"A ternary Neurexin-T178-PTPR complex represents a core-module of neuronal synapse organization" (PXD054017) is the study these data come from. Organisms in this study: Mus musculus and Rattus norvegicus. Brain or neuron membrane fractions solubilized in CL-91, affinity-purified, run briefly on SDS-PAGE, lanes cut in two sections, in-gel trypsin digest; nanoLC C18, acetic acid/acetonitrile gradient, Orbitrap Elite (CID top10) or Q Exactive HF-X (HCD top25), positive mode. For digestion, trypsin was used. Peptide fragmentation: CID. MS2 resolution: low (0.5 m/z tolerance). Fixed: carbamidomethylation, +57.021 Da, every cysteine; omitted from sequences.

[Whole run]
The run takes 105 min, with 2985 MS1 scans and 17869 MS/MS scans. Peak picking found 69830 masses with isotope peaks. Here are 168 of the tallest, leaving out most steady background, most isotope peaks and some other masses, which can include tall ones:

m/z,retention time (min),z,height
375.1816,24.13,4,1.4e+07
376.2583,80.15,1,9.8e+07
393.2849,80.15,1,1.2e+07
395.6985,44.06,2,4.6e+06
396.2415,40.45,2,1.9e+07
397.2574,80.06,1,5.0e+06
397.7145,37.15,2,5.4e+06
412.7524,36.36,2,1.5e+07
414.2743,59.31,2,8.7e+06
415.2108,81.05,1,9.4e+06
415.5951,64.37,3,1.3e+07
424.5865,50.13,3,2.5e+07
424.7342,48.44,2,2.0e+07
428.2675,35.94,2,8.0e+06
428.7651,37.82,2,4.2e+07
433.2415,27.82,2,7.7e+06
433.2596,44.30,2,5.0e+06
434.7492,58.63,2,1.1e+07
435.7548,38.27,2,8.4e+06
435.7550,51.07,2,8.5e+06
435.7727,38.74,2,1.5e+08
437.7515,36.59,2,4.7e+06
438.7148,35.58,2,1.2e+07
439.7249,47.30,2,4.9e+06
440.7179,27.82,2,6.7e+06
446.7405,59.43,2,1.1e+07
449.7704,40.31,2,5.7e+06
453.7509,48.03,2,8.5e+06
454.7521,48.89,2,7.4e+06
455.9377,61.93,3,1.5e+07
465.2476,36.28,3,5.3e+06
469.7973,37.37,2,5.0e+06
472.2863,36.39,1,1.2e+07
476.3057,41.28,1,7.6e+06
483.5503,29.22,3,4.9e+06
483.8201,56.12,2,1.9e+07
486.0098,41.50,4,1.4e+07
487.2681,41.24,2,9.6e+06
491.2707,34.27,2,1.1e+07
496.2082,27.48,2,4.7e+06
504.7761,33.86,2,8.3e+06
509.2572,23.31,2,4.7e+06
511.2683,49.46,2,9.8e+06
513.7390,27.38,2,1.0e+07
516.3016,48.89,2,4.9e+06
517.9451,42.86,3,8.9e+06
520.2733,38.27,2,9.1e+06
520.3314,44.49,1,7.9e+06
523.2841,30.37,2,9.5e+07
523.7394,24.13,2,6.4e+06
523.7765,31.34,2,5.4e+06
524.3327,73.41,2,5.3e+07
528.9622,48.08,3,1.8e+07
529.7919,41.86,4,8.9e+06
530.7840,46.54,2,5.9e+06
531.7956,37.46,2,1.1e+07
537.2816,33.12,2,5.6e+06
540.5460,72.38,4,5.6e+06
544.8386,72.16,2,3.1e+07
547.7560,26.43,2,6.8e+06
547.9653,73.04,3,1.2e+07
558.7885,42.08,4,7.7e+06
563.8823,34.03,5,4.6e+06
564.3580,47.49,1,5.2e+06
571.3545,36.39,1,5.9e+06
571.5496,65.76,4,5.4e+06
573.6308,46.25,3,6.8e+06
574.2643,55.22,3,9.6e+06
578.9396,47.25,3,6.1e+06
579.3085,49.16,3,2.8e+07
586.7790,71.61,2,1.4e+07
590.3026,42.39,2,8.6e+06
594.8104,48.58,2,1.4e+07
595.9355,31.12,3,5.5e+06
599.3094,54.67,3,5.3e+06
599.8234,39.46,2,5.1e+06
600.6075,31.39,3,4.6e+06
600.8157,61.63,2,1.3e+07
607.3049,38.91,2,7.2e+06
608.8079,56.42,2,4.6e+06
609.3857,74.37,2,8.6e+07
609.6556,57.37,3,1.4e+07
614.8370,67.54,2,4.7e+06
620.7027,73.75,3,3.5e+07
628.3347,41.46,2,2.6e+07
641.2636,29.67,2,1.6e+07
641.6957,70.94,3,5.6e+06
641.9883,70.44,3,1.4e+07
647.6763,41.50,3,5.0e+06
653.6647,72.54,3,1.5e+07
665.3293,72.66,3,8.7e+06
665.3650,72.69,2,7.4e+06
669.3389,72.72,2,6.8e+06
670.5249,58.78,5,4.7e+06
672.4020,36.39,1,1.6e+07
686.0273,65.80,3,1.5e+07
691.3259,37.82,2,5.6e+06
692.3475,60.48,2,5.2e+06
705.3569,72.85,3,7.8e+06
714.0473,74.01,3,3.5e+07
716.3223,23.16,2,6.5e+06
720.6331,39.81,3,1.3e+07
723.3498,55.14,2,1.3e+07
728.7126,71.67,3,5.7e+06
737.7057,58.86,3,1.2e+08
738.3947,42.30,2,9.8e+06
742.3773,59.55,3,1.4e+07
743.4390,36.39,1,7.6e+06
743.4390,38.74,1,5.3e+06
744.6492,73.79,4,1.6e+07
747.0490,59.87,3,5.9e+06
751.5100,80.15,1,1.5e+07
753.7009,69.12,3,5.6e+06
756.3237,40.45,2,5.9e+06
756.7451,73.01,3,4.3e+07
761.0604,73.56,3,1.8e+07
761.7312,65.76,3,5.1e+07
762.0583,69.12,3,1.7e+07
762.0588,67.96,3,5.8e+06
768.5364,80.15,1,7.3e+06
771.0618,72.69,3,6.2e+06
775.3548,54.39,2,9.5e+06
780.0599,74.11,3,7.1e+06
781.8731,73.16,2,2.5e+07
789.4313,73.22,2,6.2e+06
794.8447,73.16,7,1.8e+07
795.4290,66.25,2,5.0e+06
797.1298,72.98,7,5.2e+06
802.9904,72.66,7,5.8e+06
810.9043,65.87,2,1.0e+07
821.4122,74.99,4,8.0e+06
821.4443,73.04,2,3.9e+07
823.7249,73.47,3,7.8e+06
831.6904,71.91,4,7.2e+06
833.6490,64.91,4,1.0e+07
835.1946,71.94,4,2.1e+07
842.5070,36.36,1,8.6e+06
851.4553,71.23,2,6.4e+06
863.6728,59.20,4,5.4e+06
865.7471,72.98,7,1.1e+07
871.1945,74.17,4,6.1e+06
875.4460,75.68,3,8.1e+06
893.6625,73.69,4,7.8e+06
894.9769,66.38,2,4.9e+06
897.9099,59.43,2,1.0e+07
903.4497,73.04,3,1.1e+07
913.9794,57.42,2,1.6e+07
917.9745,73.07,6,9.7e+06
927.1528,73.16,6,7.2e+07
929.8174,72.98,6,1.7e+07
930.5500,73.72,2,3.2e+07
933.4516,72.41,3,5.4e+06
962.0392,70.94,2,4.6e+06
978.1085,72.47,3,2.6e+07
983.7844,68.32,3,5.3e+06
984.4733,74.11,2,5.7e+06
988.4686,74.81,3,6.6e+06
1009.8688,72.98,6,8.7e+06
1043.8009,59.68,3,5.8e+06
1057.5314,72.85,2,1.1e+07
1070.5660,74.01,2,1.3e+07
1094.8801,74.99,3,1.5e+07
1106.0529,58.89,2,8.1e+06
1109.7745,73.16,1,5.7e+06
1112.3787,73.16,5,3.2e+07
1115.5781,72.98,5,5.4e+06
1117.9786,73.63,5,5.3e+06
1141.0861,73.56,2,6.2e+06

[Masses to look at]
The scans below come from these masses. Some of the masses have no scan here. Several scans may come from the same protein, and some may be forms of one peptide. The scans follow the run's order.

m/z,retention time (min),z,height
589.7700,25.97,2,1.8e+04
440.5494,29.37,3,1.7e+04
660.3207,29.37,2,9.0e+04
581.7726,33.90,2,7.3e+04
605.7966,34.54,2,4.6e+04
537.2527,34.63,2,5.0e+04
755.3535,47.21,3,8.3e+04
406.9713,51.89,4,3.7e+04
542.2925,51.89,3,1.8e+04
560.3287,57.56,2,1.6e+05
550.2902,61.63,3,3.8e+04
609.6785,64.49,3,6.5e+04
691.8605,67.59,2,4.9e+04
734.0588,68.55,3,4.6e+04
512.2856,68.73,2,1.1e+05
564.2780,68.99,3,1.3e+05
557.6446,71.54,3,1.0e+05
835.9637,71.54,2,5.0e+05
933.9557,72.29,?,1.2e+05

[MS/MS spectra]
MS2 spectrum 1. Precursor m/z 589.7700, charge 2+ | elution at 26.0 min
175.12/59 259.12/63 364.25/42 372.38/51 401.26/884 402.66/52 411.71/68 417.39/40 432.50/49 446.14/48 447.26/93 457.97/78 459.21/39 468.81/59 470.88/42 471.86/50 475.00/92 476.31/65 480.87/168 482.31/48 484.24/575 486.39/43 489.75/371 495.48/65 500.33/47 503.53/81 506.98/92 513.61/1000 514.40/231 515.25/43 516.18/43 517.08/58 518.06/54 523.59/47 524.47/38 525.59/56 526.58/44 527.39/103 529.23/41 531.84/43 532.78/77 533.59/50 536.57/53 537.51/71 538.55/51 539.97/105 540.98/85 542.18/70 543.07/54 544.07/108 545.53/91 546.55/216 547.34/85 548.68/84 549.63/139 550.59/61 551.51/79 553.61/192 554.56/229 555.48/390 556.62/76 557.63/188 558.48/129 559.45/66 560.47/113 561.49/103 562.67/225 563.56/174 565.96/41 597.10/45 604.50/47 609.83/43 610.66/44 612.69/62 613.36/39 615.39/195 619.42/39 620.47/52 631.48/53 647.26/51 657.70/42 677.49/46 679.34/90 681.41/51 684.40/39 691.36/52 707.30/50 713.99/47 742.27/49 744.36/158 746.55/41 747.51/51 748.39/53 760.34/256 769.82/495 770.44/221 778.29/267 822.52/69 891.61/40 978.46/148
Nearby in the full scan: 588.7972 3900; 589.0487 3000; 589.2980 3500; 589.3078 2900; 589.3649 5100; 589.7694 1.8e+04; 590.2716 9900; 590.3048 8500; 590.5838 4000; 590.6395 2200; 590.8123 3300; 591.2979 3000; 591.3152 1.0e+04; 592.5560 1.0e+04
Possible sequences:
1. AESM[+15.9949]ETLPER, probability 0.99
Source protein: Voltage-gated delayed rectifier potassium channel KCNH1 (Kcnh1, Q60603)
Annotated peaks: 175.12 [y1] | 401.26 [y3] | 480.87 [y8-H2O++] | 489.75 [y8++] | 554.56 [y9++] | 615.39 [y5] | 647.26 [b6-H2O] | 744.36 [y6] | 760.34 [b7-H2O] | 778.29 [b7] | 978.46 [y8]

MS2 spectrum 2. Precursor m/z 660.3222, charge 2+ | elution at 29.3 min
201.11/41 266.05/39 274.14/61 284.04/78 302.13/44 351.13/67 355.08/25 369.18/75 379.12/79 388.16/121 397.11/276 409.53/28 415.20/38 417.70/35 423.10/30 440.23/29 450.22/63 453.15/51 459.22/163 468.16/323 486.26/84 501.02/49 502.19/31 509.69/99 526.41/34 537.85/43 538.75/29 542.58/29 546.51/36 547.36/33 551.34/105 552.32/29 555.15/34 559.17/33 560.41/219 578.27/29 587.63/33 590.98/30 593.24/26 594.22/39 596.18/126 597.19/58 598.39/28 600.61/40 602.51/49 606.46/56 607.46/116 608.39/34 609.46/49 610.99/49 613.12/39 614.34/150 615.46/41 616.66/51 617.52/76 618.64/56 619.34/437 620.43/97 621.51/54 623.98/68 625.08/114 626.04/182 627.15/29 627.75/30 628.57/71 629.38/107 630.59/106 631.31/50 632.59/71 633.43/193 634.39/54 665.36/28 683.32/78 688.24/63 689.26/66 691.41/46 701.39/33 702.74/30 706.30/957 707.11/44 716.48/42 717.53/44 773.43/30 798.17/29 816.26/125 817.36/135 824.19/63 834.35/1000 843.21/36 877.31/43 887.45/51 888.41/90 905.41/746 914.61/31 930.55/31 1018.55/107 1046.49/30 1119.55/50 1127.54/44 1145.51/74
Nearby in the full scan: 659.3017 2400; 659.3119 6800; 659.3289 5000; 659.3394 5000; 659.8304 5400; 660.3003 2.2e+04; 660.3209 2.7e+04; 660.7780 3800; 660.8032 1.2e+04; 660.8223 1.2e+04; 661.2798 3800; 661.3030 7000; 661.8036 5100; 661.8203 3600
Possible sequences:
1. EATLAQSCANVR, probability 0.99
Source protein: Voltage-gated delayed rectifier potassium channel KCNH1 (Kcnh1, Q60603)
Annotated peaks: 201.11 [b2] | 284.04 [b3-H2O] | 302.13 [b3] | 388.16 [y3] | 397.11 [b4-H2O] | 415.20 [b4] | 459.22 [y4] | 468.16 [b5-H2O] | 486.26 [b5] | 509.69 [y9++] | 551.34 [y10-H2O++] | 560.41 [y10++] | 596.18 [y11++ or b6-H2O] | 614.34 [b6] | 615.46 [b6 iso1] | 619.34 [y5] | 620.43 [y5 iso1] | 683.32 [b7-H2O] | 689.26 [y6-NH3] | 701.39 [b7] | 706.30 [y6] | 707.11 [y6 iso1] | 817.36 [y7-NH3] | 834.35 [y7] | 887.45 [y8-H2O] | 888.41 [y8-NH3] | 905.41 [y8] | 1018.55 [y9] | 1046.49 [b10] | 1119.55 [y10] | 1127.54 [b11-H2O] | 1145.51 [b11]

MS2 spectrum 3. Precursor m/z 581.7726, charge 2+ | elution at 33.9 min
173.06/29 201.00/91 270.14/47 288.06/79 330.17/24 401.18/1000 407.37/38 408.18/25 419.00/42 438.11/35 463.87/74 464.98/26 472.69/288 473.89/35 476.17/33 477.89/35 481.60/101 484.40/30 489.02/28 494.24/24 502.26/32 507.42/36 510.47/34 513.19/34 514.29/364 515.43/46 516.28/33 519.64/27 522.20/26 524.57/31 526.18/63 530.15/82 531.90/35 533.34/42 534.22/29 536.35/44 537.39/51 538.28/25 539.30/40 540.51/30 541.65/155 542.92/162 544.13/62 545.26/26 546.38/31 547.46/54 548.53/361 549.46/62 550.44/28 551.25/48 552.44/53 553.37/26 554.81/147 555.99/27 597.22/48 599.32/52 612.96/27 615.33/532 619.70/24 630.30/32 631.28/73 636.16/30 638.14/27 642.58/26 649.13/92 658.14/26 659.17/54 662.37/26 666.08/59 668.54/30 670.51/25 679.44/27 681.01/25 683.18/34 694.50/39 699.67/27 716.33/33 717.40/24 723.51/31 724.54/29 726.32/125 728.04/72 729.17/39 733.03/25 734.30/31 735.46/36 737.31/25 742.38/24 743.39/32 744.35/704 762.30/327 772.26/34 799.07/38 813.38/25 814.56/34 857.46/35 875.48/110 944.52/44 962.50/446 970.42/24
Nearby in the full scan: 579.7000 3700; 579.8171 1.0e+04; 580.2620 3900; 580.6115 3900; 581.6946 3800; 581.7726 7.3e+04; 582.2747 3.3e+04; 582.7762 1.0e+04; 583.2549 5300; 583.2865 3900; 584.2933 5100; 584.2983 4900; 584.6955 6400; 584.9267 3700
Against scan 1, this peptide measures about 15.99 Da lighter. The peaks in common include scan 1's y3, y5 and y6. Shifted by that mass, divided by the ion's charge: scan 1's b7 to 762.30, y8 to 962.50, y8++ to 481.60.
Possible sequences:
1. AESMETLPER, probability 0.99
Source protein: Voltage-gated delayed rectifier potassium channel KCNH1 (Kcnh1, Q60603)
Annotated peaks: 173.06 [a2] | 201.00 [b2] | 270.14 [b3-H2O] | 288.06 [b3] | 401.18 [y3] | 472.69 [y8-H2O++] | 481.60 [y8++] | 514.29 [y4] | 515.43 [y4 iso1] | 530.15 [b5-H2O] | 615.33 [y5] | 631.28 [b6-H2O] | 649.13 [b6] | 726.32 [y6-H2O] | 744.35 [y6] | 762.30 [b7] | 875.48 [y7] | 962.50 [y8] | 970.42 [b9-H2O]

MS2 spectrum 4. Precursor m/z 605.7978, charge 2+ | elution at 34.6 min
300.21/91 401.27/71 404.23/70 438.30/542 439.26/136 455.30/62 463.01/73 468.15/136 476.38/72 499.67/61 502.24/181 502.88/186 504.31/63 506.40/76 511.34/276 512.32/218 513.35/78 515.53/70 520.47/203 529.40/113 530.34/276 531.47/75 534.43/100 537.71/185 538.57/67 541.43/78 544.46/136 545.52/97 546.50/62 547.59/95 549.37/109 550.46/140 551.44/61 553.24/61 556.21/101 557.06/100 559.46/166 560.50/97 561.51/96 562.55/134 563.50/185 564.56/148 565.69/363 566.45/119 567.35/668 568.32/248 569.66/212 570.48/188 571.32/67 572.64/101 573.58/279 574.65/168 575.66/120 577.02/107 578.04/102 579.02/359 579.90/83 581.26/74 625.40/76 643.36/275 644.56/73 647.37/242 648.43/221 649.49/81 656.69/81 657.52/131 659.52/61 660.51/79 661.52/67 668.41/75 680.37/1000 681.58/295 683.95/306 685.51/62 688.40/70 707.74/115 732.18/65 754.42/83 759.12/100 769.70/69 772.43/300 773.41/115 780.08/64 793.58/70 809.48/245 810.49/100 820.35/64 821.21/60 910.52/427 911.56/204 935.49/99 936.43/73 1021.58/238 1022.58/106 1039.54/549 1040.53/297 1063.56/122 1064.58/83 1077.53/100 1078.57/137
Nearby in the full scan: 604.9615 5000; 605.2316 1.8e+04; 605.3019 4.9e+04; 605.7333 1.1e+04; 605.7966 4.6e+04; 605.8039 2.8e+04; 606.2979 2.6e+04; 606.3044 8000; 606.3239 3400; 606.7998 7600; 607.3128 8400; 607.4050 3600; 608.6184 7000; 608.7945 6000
Possible sequences:
1. AVETELEYQK as its M+1 isotope, probability 0.90
Source protein: Disheveled-associated activator of morphogenesis 1 (Daam1, Q8BPM0)
Annotated peaks: 300.21 [b3] | 401.27 [b4] | 438.30 [y3] | 439.26 [y3 iso1] | 520.47 [y8++] | 530.34 [b5] | 531.47 [b5 iso1] | 567.35 [y4] | 568.32 [y4 iso1] | 625.40 [b6-H2O] | 643.36 [b6] | 644.56 [b6 iso1] | 680.37 [y5] | 754.42 [b7-H2O] | 772.43 [b7] | 773.41 [b7 iso1] | 809.48 [y6] | 810.49 [y6 iso1] | 910.52 [y7] | 911.56 [y7 iso1] | 935.49 [b8] | 936.43 [b8 iso1] | 1021.58 [y8-H2O] | 1022.58 [y8-H2O iso1] | 1039.54 [y8] | 1040.53 [y8 iso1] | 1063.56 [b9] | 1064.58 [b9 iso1]

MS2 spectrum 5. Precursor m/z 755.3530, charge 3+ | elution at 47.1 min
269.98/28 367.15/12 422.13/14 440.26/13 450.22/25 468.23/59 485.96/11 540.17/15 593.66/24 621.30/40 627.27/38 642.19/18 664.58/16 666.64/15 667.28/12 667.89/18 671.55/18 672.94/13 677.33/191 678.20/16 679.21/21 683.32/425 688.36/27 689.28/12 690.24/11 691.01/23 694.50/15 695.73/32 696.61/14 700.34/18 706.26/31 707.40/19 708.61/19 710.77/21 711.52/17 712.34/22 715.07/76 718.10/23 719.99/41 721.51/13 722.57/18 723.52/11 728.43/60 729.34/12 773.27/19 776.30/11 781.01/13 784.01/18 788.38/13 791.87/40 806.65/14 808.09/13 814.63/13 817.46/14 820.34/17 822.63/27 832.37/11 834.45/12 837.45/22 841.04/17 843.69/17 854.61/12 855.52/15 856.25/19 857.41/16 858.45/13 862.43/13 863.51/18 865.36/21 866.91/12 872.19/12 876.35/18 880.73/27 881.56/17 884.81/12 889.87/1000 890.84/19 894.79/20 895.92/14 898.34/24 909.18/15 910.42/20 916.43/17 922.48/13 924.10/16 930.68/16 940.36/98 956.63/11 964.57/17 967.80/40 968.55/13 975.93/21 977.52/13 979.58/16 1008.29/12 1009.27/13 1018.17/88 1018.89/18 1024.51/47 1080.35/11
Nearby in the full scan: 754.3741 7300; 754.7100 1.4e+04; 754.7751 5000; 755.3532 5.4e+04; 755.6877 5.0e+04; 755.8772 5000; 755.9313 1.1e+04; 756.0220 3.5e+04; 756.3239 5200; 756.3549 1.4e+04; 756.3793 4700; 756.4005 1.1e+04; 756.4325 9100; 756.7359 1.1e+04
Possible sequences:
1. ESPATPVSFQAATTSTMSDHAK, probability 0.99
Source protein: a variant or close relative of Voltage-gated delayed rectifier potassium channel KCNH1 (Kcnh1, Q60603)
Annotated peaks: 468.23 [b5-H2O] | 677.33 [y20-H2O+++] | 683.32 [y20+++] | 688.36 [y6] | 689.28 [y6 iso1] | 791.87 [y15++] | 889.87 [y17++] | 940.36 [y18++] | 975.93 [y19++]

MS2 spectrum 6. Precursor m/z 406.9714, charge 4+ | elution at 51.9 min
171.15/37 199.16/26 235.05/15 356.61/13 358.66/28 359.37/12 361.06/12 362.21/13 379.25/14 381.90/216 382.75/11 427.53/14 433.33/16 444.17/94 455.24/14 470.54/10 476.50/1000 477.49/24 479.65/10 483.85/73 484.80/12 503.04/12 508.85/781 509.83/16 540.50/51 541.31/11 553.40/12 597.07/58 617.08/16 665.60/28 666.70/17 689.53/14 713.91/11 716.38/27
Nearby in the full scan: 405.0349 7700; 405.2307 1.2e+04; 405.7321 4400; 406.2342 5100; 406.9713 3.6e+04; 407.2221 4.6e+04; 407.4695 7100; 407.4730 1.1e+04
Possible sequences:
1. TPPHIILHYCVFK, probability 0.99
Source protein: Voltage-gated delayed rectifier potassium channel KCNH1 (Kcnh1, Q60603)
Annotated peaks: 171.15 [a2] | 199.16 [b2] | 444.17 [y10+++] | 476.50 [y11+++] | 483.85 [y7++] | 508.85 [y12+++] | 540.50 [y8++] | 597.07 [y9++] | 665.60 [y10++] | 716.38 [y5]

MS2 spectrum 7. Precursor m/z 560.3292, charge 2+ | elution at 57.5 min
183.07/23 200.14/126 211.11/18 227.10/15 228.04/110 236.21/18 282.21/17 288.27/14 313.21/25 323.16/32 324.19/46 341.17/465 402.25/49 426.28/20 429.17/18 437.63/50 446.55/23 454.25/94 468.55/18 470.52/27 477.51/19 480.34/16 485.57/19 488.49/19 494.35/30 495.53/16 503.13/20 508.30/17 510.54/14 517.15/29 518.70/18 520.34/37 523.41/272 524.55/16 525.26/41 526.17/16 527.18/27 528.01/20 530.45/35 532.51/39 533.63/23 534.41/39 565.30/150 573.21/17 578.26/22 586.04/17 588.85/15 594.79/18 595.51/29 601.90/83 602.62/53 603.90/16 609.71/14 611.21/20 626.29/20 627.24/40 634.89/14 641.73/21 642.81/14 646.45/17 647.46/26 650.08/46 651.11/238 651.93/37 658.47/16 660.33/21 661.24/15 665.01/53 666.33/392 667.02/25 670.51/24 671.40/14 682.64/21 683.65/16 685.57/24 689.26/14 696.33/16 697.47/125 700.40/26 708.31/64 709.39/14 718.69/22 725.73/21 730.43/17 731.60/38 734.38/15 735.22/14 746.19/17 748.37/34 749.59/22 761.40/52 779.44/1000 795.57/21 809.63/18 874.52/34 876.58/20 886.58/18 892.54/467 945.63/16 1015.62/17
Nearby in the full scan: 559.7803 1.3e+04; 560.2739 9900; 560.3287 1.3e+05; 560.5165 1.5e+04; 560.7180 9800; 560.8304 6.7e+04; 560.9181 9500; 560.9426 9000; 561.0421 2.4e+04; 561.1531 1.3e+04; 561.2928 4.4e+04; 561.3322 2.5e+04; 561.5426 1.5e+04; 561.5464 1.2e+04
Possible sequences:
1. NLILTYNLR, probability 0.99
Source protein: Voltage-gated delayed rectifier potassium channel KCNH1 (Kcnh1, Q60603)
Annotated peaks: 200.14 [a2] | 228.04 [b2] | 313.21 [a3] | 323.16 [b3-H2O] | 324.19 [b3-NH3] | 341.17 [b3] | 402.25 [y3] | 454.25 [b4] | 565.30 [y4] | 666.33 [y5] | 700.40 [b6-H2O] | 761.40 [y6-H2O] | 779.44 [y6] | 874.52 [y7-H2O] | 892.54 [y7]

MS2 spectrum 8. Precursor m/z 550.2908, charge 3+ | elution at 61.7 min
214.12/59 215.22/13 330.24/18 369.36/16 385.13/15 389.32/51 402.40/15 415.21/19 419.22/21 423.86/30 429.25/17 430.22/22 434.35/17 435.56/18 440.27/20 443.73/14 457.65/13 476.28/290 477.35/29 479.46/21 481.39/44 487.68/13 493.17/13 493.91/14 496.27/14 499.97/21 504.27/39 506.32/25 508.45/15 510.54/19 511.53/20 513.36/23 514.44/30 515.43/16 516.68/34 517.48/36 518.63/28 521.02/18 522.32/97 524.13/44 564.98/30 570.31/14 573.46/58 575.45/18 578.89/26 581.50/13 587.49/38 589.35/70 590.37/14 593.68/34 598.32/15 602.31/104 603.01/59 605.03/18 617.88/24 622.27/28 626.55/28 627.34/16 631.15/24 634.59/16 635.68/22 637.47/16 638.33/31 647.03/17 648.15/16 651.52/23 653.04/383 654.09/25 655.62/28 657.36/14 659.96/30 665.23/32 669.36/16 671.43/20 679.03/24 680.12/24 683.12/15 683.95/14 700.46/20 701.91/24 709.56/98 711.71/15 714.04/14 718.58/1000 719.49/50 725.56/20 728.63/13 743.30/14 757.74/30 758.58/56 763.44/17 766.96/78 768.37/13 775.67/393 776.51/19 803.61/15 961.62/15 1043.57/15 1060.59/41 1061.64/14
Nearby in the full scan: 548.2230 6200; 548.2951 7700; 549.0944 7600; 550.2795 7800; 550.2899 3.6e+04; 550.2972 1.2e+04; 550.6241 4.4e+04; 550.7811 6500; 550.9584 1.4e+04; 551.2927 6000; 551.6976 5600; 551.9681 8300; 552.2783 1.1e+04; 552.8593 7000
Possible sequences:
1. VNMTELDKEISTLR, probability 0.99
Source protein: Disheveled-associated activator of morphogenesis 1 (Daam1, Q8BPM0)
Annotated peaks: 214.12 [b2] | 389.32 [y3] | 423.86 [y7++] | 476.28 [y4] | 477.35 [y4 iso1] | 481.39 [y8++] | 587.49 [b10++] | 589.35 [y5] | 590.37 [y5 iso1] | 602.31 [y10++] | 653.04 [y11++] | 709.56 [y12-H2O++] | 718.58 [y12++ or y6] | 775.67 [y13++] | 1060.59 [b9] | 1061.64 [b9 iso1]

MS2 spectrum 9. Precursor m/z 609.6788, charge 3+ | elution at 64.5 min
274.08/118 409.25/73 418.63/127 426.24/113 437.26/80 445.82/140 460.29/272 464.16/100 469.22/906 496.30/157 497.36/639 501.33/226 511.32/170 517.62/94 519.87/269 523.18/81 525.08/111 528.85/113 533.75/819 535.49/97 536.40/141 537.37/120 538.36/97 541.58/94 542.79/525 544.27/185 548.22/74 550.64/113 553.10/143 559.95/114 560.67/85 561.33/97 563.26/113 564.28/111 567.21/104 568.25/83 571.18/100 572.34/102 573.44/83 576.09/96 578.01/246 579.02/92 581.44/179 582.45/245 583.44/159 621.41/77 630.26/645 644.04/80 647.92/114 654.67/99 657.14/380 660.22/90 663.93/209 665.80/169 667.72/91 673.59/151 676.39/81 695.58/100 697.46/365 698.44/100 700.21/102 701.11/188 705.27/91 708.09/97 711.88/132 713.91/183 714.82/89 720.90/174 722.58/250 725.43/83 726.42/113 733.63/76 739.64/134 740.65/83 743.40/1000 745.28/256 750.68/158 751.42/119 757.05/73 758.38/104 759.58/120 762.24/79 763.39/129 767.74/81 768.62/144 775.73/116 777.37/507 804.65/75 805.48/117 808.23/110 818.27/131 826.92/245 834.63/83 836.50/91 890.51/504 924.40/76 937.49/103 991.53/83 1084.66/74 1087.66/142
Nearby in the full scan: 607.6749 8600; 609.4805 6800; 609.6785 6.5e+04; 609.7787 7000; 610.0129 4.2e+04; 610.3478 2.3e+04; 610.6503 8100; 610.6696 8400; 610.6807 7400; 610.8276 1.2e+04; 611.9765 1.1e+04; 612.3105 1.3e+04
Possible sequences:
1. RGLVAPQNTFLENIVR, probability 0.99
Source protein: Voltage-gated delayed rectifier potassium channel KCNH1 (Kcnh1, Q60603) (or a close relative)
Annotated peaks: 409.25 [b4-NH3] | 426.24 [b4] | 469.22 [b9++] | 496.30 [y8++] | 497.36 [b5] | 501.33 [y4] | 533.75 [b10-H2O++] | 542.79 [b10++] | 630.26 [y5] | 663.93 [b12++] | 720.90 [b13++] | 725.43 [y6-H2O] | 726.42 [y6-NH3] | 743.40 [y6] | 777.37 [b14++] | 826.92 [b15++ or y15-H2O++] | 836.50 [b8] | 890.51 [y7] | 937.49 [b9] | 991.53 [y8] | 1084.66 [b10]

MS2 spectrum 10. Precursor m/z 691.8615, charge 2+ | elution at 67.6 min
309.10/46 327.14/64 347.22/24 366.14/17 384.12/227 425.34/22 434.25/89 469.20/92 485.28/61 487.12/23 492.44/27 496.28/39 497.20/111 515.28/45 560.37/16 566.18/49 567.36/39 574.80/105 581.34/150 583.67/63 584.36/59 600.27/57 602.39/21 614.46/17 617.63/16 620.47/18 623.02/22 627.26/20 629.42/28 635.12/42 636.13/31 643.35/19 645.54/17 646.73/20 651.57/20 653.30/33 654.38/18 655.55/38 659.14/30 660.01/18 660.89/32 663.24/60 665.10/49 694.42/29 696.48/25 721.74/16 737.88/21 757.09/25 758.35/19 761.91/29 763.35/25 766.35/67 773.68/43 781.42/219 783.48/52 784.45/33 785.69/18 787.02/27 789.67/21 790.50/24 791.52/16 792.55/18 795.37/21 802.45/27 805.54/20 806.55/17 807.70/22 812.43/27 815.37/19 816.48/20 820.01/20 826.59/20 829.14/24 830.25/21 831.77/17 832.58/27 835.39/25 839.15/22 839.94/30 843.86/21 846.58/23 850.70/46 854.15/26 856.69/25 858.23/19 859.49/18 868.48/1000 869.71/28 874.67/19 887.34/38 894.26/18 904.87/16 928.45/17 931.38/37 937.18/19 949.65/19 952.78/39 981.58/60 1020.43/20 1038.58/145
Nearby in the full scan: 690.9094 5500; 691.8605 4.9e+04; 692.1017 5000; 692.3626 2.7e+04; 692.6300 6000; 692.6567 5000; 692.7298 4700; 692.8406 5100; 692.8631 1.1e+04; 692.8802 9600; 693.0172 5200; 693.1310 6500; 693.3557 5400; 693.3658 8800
Possible sequences:
1. ESQGISSLFSSLK, probability 0.99
Source protein: Voltage-gated delayed rectifier potassium channel KCNH1 (Kcnh1, Q60603)
Annotated peaks: 327.14 [b3-H2O] | 347.22 [y3] | 384.12 [b4-H2O] | 434.25 [y4] | 497.20 [b5-H2O] | 515.28 [b5] | 574.80 [y11-H2O++] | 581.34 [y5] | 602.39 [b6] | 694.42 [y6] | 781.42 [y7] | 802.45 [b8] | 868.48 [y8] | 931.38 [b9-H2O] | 981.58 [y9] | 1038.58 [y10]

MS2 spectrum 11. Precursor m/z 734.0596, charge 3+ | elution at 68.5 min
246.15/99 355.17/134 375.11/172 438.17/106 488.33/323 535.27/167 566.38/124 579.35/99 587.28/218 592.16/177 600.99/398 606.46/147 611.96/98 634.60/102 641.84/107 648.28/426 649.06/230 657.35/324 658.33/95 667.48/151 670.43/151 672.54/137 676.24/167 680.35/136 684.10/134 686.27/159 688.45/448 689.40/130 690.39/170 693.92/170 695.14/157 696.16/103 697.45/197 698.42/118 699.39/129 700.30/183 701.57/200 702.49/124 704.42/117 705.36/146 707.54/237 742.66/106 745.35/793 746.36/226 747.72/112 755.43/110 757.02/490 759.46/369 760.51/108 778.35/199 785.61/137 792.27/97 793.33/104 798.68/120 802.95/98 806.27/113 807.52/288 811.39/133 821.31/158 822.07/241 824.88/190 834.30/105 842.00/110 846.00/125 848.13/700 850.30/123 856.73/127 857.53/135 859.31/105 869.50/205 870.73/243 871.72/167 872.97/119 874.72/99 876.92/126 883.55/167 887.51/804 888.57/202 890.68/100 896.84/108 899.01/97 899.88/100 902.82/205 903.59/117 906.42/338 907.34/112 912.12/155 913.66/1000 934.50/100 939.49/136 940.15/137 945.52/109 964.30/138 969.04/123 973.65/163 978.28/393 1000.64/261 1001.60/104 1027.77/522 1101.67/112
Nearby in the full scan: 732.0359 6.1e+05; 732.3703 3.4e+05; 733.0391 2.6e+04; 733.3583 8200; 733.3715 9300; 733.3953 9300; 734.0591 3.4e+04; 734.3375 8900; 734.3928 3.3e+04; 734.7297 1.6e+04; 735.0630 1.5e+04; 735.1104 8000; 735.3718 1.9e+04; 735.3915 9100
Possible sequences:
1. HSFYPIPEQTLQATVLEVK, probability 0.99
Source protein: Voltage-gated delayed rectifier potassium channel KCNH1 (Kcnh1, Q60603)
Annotated peaks: 246.15 [y2] | 488.33 [y4] | 535.27 [b4] | 587.28 [y5] | 600.99 [b10++] | 648.28 [b11-H2O++] | 657.35 [b11++] | 670.43 [y6-H2O] | 688.45 [y6] | 689.40 [y6 iso1] | 745.35 [b6] | 746.36 [b6 iso1] | 757.02 [b13++] | 759.46 [y7] | 760.51 [y7 iso1] | 807.52 [b14++] | 848.13 [b15-H2O++] | 869.50 [y8-H2O] | 887.51 [y8] | 888.57 [y8 iso1] | 913.66 [b16++] | 978.28 [b17++] | 1000.64 [y9] | 1001.60 [y9 iso1] | 1027.77 [b18++] | 1101.67 [y10]

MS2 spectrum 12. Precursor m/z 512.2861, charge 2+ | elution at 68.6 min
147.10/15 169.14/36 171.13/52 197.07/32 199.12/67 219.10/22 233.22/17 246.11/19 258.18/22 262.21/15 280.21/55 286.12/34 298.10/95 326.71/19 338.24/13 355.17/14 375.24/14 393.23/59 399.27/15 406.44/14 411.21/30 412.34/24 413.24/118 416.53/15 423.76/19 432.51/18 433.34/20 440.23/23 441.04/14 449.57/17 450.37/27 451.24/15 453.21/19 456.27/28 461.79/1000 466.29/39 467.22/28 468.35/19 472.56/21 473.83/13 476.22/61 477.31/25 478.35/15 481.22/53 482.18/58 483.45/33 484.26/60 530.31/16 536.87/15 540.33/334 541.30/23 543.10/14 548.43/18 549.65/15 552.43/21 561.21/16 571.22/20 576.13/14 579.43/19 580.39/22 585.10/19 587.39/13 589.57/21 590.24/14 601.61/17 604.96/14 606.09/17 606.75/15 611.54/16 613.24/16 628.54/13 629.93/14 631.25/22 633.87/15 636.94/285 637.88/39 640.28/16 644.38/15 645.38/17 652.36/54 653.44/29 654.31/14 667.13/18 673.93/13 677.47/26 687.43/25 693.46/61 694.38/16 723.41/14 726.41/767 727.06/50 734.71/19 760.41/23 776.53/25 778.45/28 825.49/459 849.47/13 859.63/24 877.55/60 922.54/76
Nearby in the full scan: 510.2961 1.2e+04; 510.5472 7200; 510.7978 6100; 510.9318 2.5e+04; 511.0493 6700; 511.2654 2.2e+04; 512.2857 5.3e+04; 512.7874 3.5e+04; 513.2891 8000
Possible sequences:
1. TPVWFFVK, probability 0.99
Source protein: Voltage-gated delayed rectifier potassium channel KCNH1 (Kcnh1, Q60603)
Annotated peaks: 171.13 [a2] | 199.12 [b2] | 280.21 [b3-H2O] | 298.10 [b3] | 393.23 [y3] | 413.24 [y6++] | 456.27 [a4] | 461.79 [y7++] | 466.29 [b4-H2O] | 484.26 [b4] | 540.33 [y4] | 541.30 [y4 iso1] | 631.25 [b5] | 726.41 [y5] | 760.41 [b6-H2O] | 778.45 [b6] | 825.49 [y6] | 877.55 [b7] | 922.54 [y7]

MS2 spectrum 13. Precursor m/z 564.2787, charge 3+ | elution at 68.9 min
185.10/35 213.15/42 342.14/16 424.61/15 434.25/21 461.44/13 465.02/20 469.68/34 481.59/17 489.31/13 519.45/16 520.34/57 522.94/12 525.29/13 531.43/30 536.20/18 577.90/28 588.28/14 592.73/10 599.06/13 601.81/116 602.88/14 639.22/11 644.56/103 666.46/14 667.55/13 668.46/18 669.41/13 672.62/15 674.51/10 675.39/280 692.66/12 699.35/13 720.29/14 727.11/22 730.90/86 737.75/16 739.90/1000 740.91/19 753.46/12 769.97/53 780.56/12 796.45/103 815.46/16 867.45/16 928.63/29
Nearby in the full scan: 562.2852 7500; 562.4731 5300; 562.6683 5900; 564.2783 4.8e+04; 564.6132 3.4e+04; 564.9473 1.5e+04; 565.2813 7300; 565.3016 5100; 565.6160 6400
Possible sequences:
1. VLEFYTAFSHSFSR, probability 0.99
Source protein: Voltage-gated delayed rectifier potassium channel KCNH1 (Kcnh1, Q60603)
Annotated peaks: 185.10 [a2] | 213.15 [b2] | 434.25 [y7++] | 469.68 [y8++] | 520.34 [y9++] | 531.43 [y13+++] | 601.81 [y10++] | 675.39 [y11++] | 730.90 [y12-H2O++] | 739.90 [y12++] | 796.45 [y13++]

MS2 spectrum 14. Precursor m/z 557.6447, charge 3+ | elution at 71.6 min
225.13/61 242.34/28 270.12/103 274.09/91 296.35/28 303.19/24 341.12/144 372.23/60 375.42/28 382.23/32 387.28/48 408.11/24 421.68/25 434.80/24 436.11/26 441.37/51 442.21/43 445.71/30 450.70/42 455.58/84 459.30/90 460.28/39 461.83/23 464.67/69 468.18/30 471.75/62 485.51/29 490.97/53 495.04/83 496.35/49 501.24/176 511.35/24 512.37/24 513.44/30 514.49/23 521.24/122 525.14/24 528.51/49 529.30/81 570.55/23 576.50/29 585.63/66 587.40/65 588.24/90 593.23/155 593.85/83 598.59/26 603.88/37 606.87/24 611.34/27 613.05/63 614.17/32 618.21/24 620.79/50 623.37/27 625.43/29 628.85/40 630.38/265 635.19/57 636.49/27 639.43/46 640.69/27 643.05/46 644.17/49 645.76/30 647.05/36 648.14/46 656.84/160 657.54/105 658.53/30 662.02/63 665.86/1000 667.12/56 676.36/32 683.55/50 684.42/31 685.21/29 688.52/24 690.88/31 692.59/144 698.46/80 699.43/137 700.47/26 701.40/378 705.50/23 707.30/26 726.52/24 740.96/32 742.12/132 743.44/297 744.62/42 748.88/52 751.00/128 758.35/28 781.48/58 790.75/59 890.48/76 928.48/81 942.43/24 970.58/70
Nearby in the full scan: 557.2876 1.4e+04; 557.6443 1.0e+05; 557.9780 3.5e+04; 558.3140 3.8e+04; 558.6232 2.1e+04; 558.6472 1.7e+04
Against scan 9, this peptide measures about 156.10 Da lighter. The peaks in common include that scan's y4, y5, y6 and y7. Moved by the same mass, divided by the ion's charge: that scan's b4 to 270.12 (b3 here), b10 to 928.48 (b9 here), b14++ to 699.43 (b13++ here).
Possible sequences:
1. GLVAPQNTFLENIVR, probability 0.99
Source protein: Voltage-gated delayed rectifier potassium channel KCNH1 (Kcnh1, Q60603) (or a close relative)
Annotated peaks: 270.12 [b3] | 274.09 [y2] | 341.12 [b4 or b7++] | 387.28 [y3] | 501.24 [y4] | 521.24 [b10++] | 630.38 [y5] | 656.84 [y11-H2O++] | 665.86 [y11++] | 699.43 [b13++] | 701.40 [y12++] | 743.44 [y6] | 744.62 [y6 iso1] | 751.00 [y13++] | 890.48 [y7] | 928.48 [b9]

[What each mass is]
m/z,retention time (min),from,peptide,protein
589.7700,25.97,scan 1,AESM[+15.9949]ETLPER,Kcnh1
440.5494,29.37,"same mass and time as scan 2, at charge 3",EATLAQSCANVR,Kcnh1
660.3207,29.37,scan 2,EATLAQSCANVR,Kcnh1
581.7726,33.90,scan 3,AESMETLPER,Kcnh1
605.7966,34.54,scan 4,AVETELEYQK as its M+1 isotope,Daam1
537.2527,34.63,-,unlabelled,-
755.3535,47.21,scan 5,ESPATPVSFQAATTSTMSDHAK,a variant or close relative of Kcnh1
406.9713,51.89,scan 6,TPPHIILHYCVFK,Kcnh1
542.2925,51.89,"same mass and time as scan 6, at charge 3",TPPHIILHYCVFK,Kcnh1
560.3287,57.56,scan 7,NLILTYNLR,Kcnh1
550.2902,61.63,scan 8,VNMTELDKEISTLR,Daam1
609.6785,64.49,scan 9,RGLVAPQNTFLENIVR,Kcnh1 (or a close relative)
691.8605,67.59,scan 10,ESQGISSLFSSLK,Kcnh1
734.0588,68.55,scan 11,HSFYPIPEQTLQATVLEVK,Kcnh1
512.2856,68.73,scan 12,TPVWFFVK,Kcnh1
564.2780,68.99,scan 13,VLEFYTAFSHSFSR,Kcnh1
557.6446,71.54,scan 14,GLVAPQNTFLENIVR,Kcnh1 (or a close relative)
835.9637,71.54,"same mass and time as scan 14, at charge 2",GLVAPQNTFLENIVR,Kcnh1 (or a close relative)
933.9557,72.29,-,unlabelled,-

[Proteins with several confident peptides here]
- Scans 1, 2, 3, 5, 6, 7, 9, 10, 11, 12, 13 and 14: 11 peptides of Voltage-gated delayed rectifier potassium channel KCNH1 (Kcnh1, Q60603) or of its close relatives.
- Scans 4 and 8: 2 peptides of Disheveled-associated activator of morphogenesis 1 (Daam1, Q8BPM0). These scans cover residues 886-899 and 904-913 of its 1077 residues.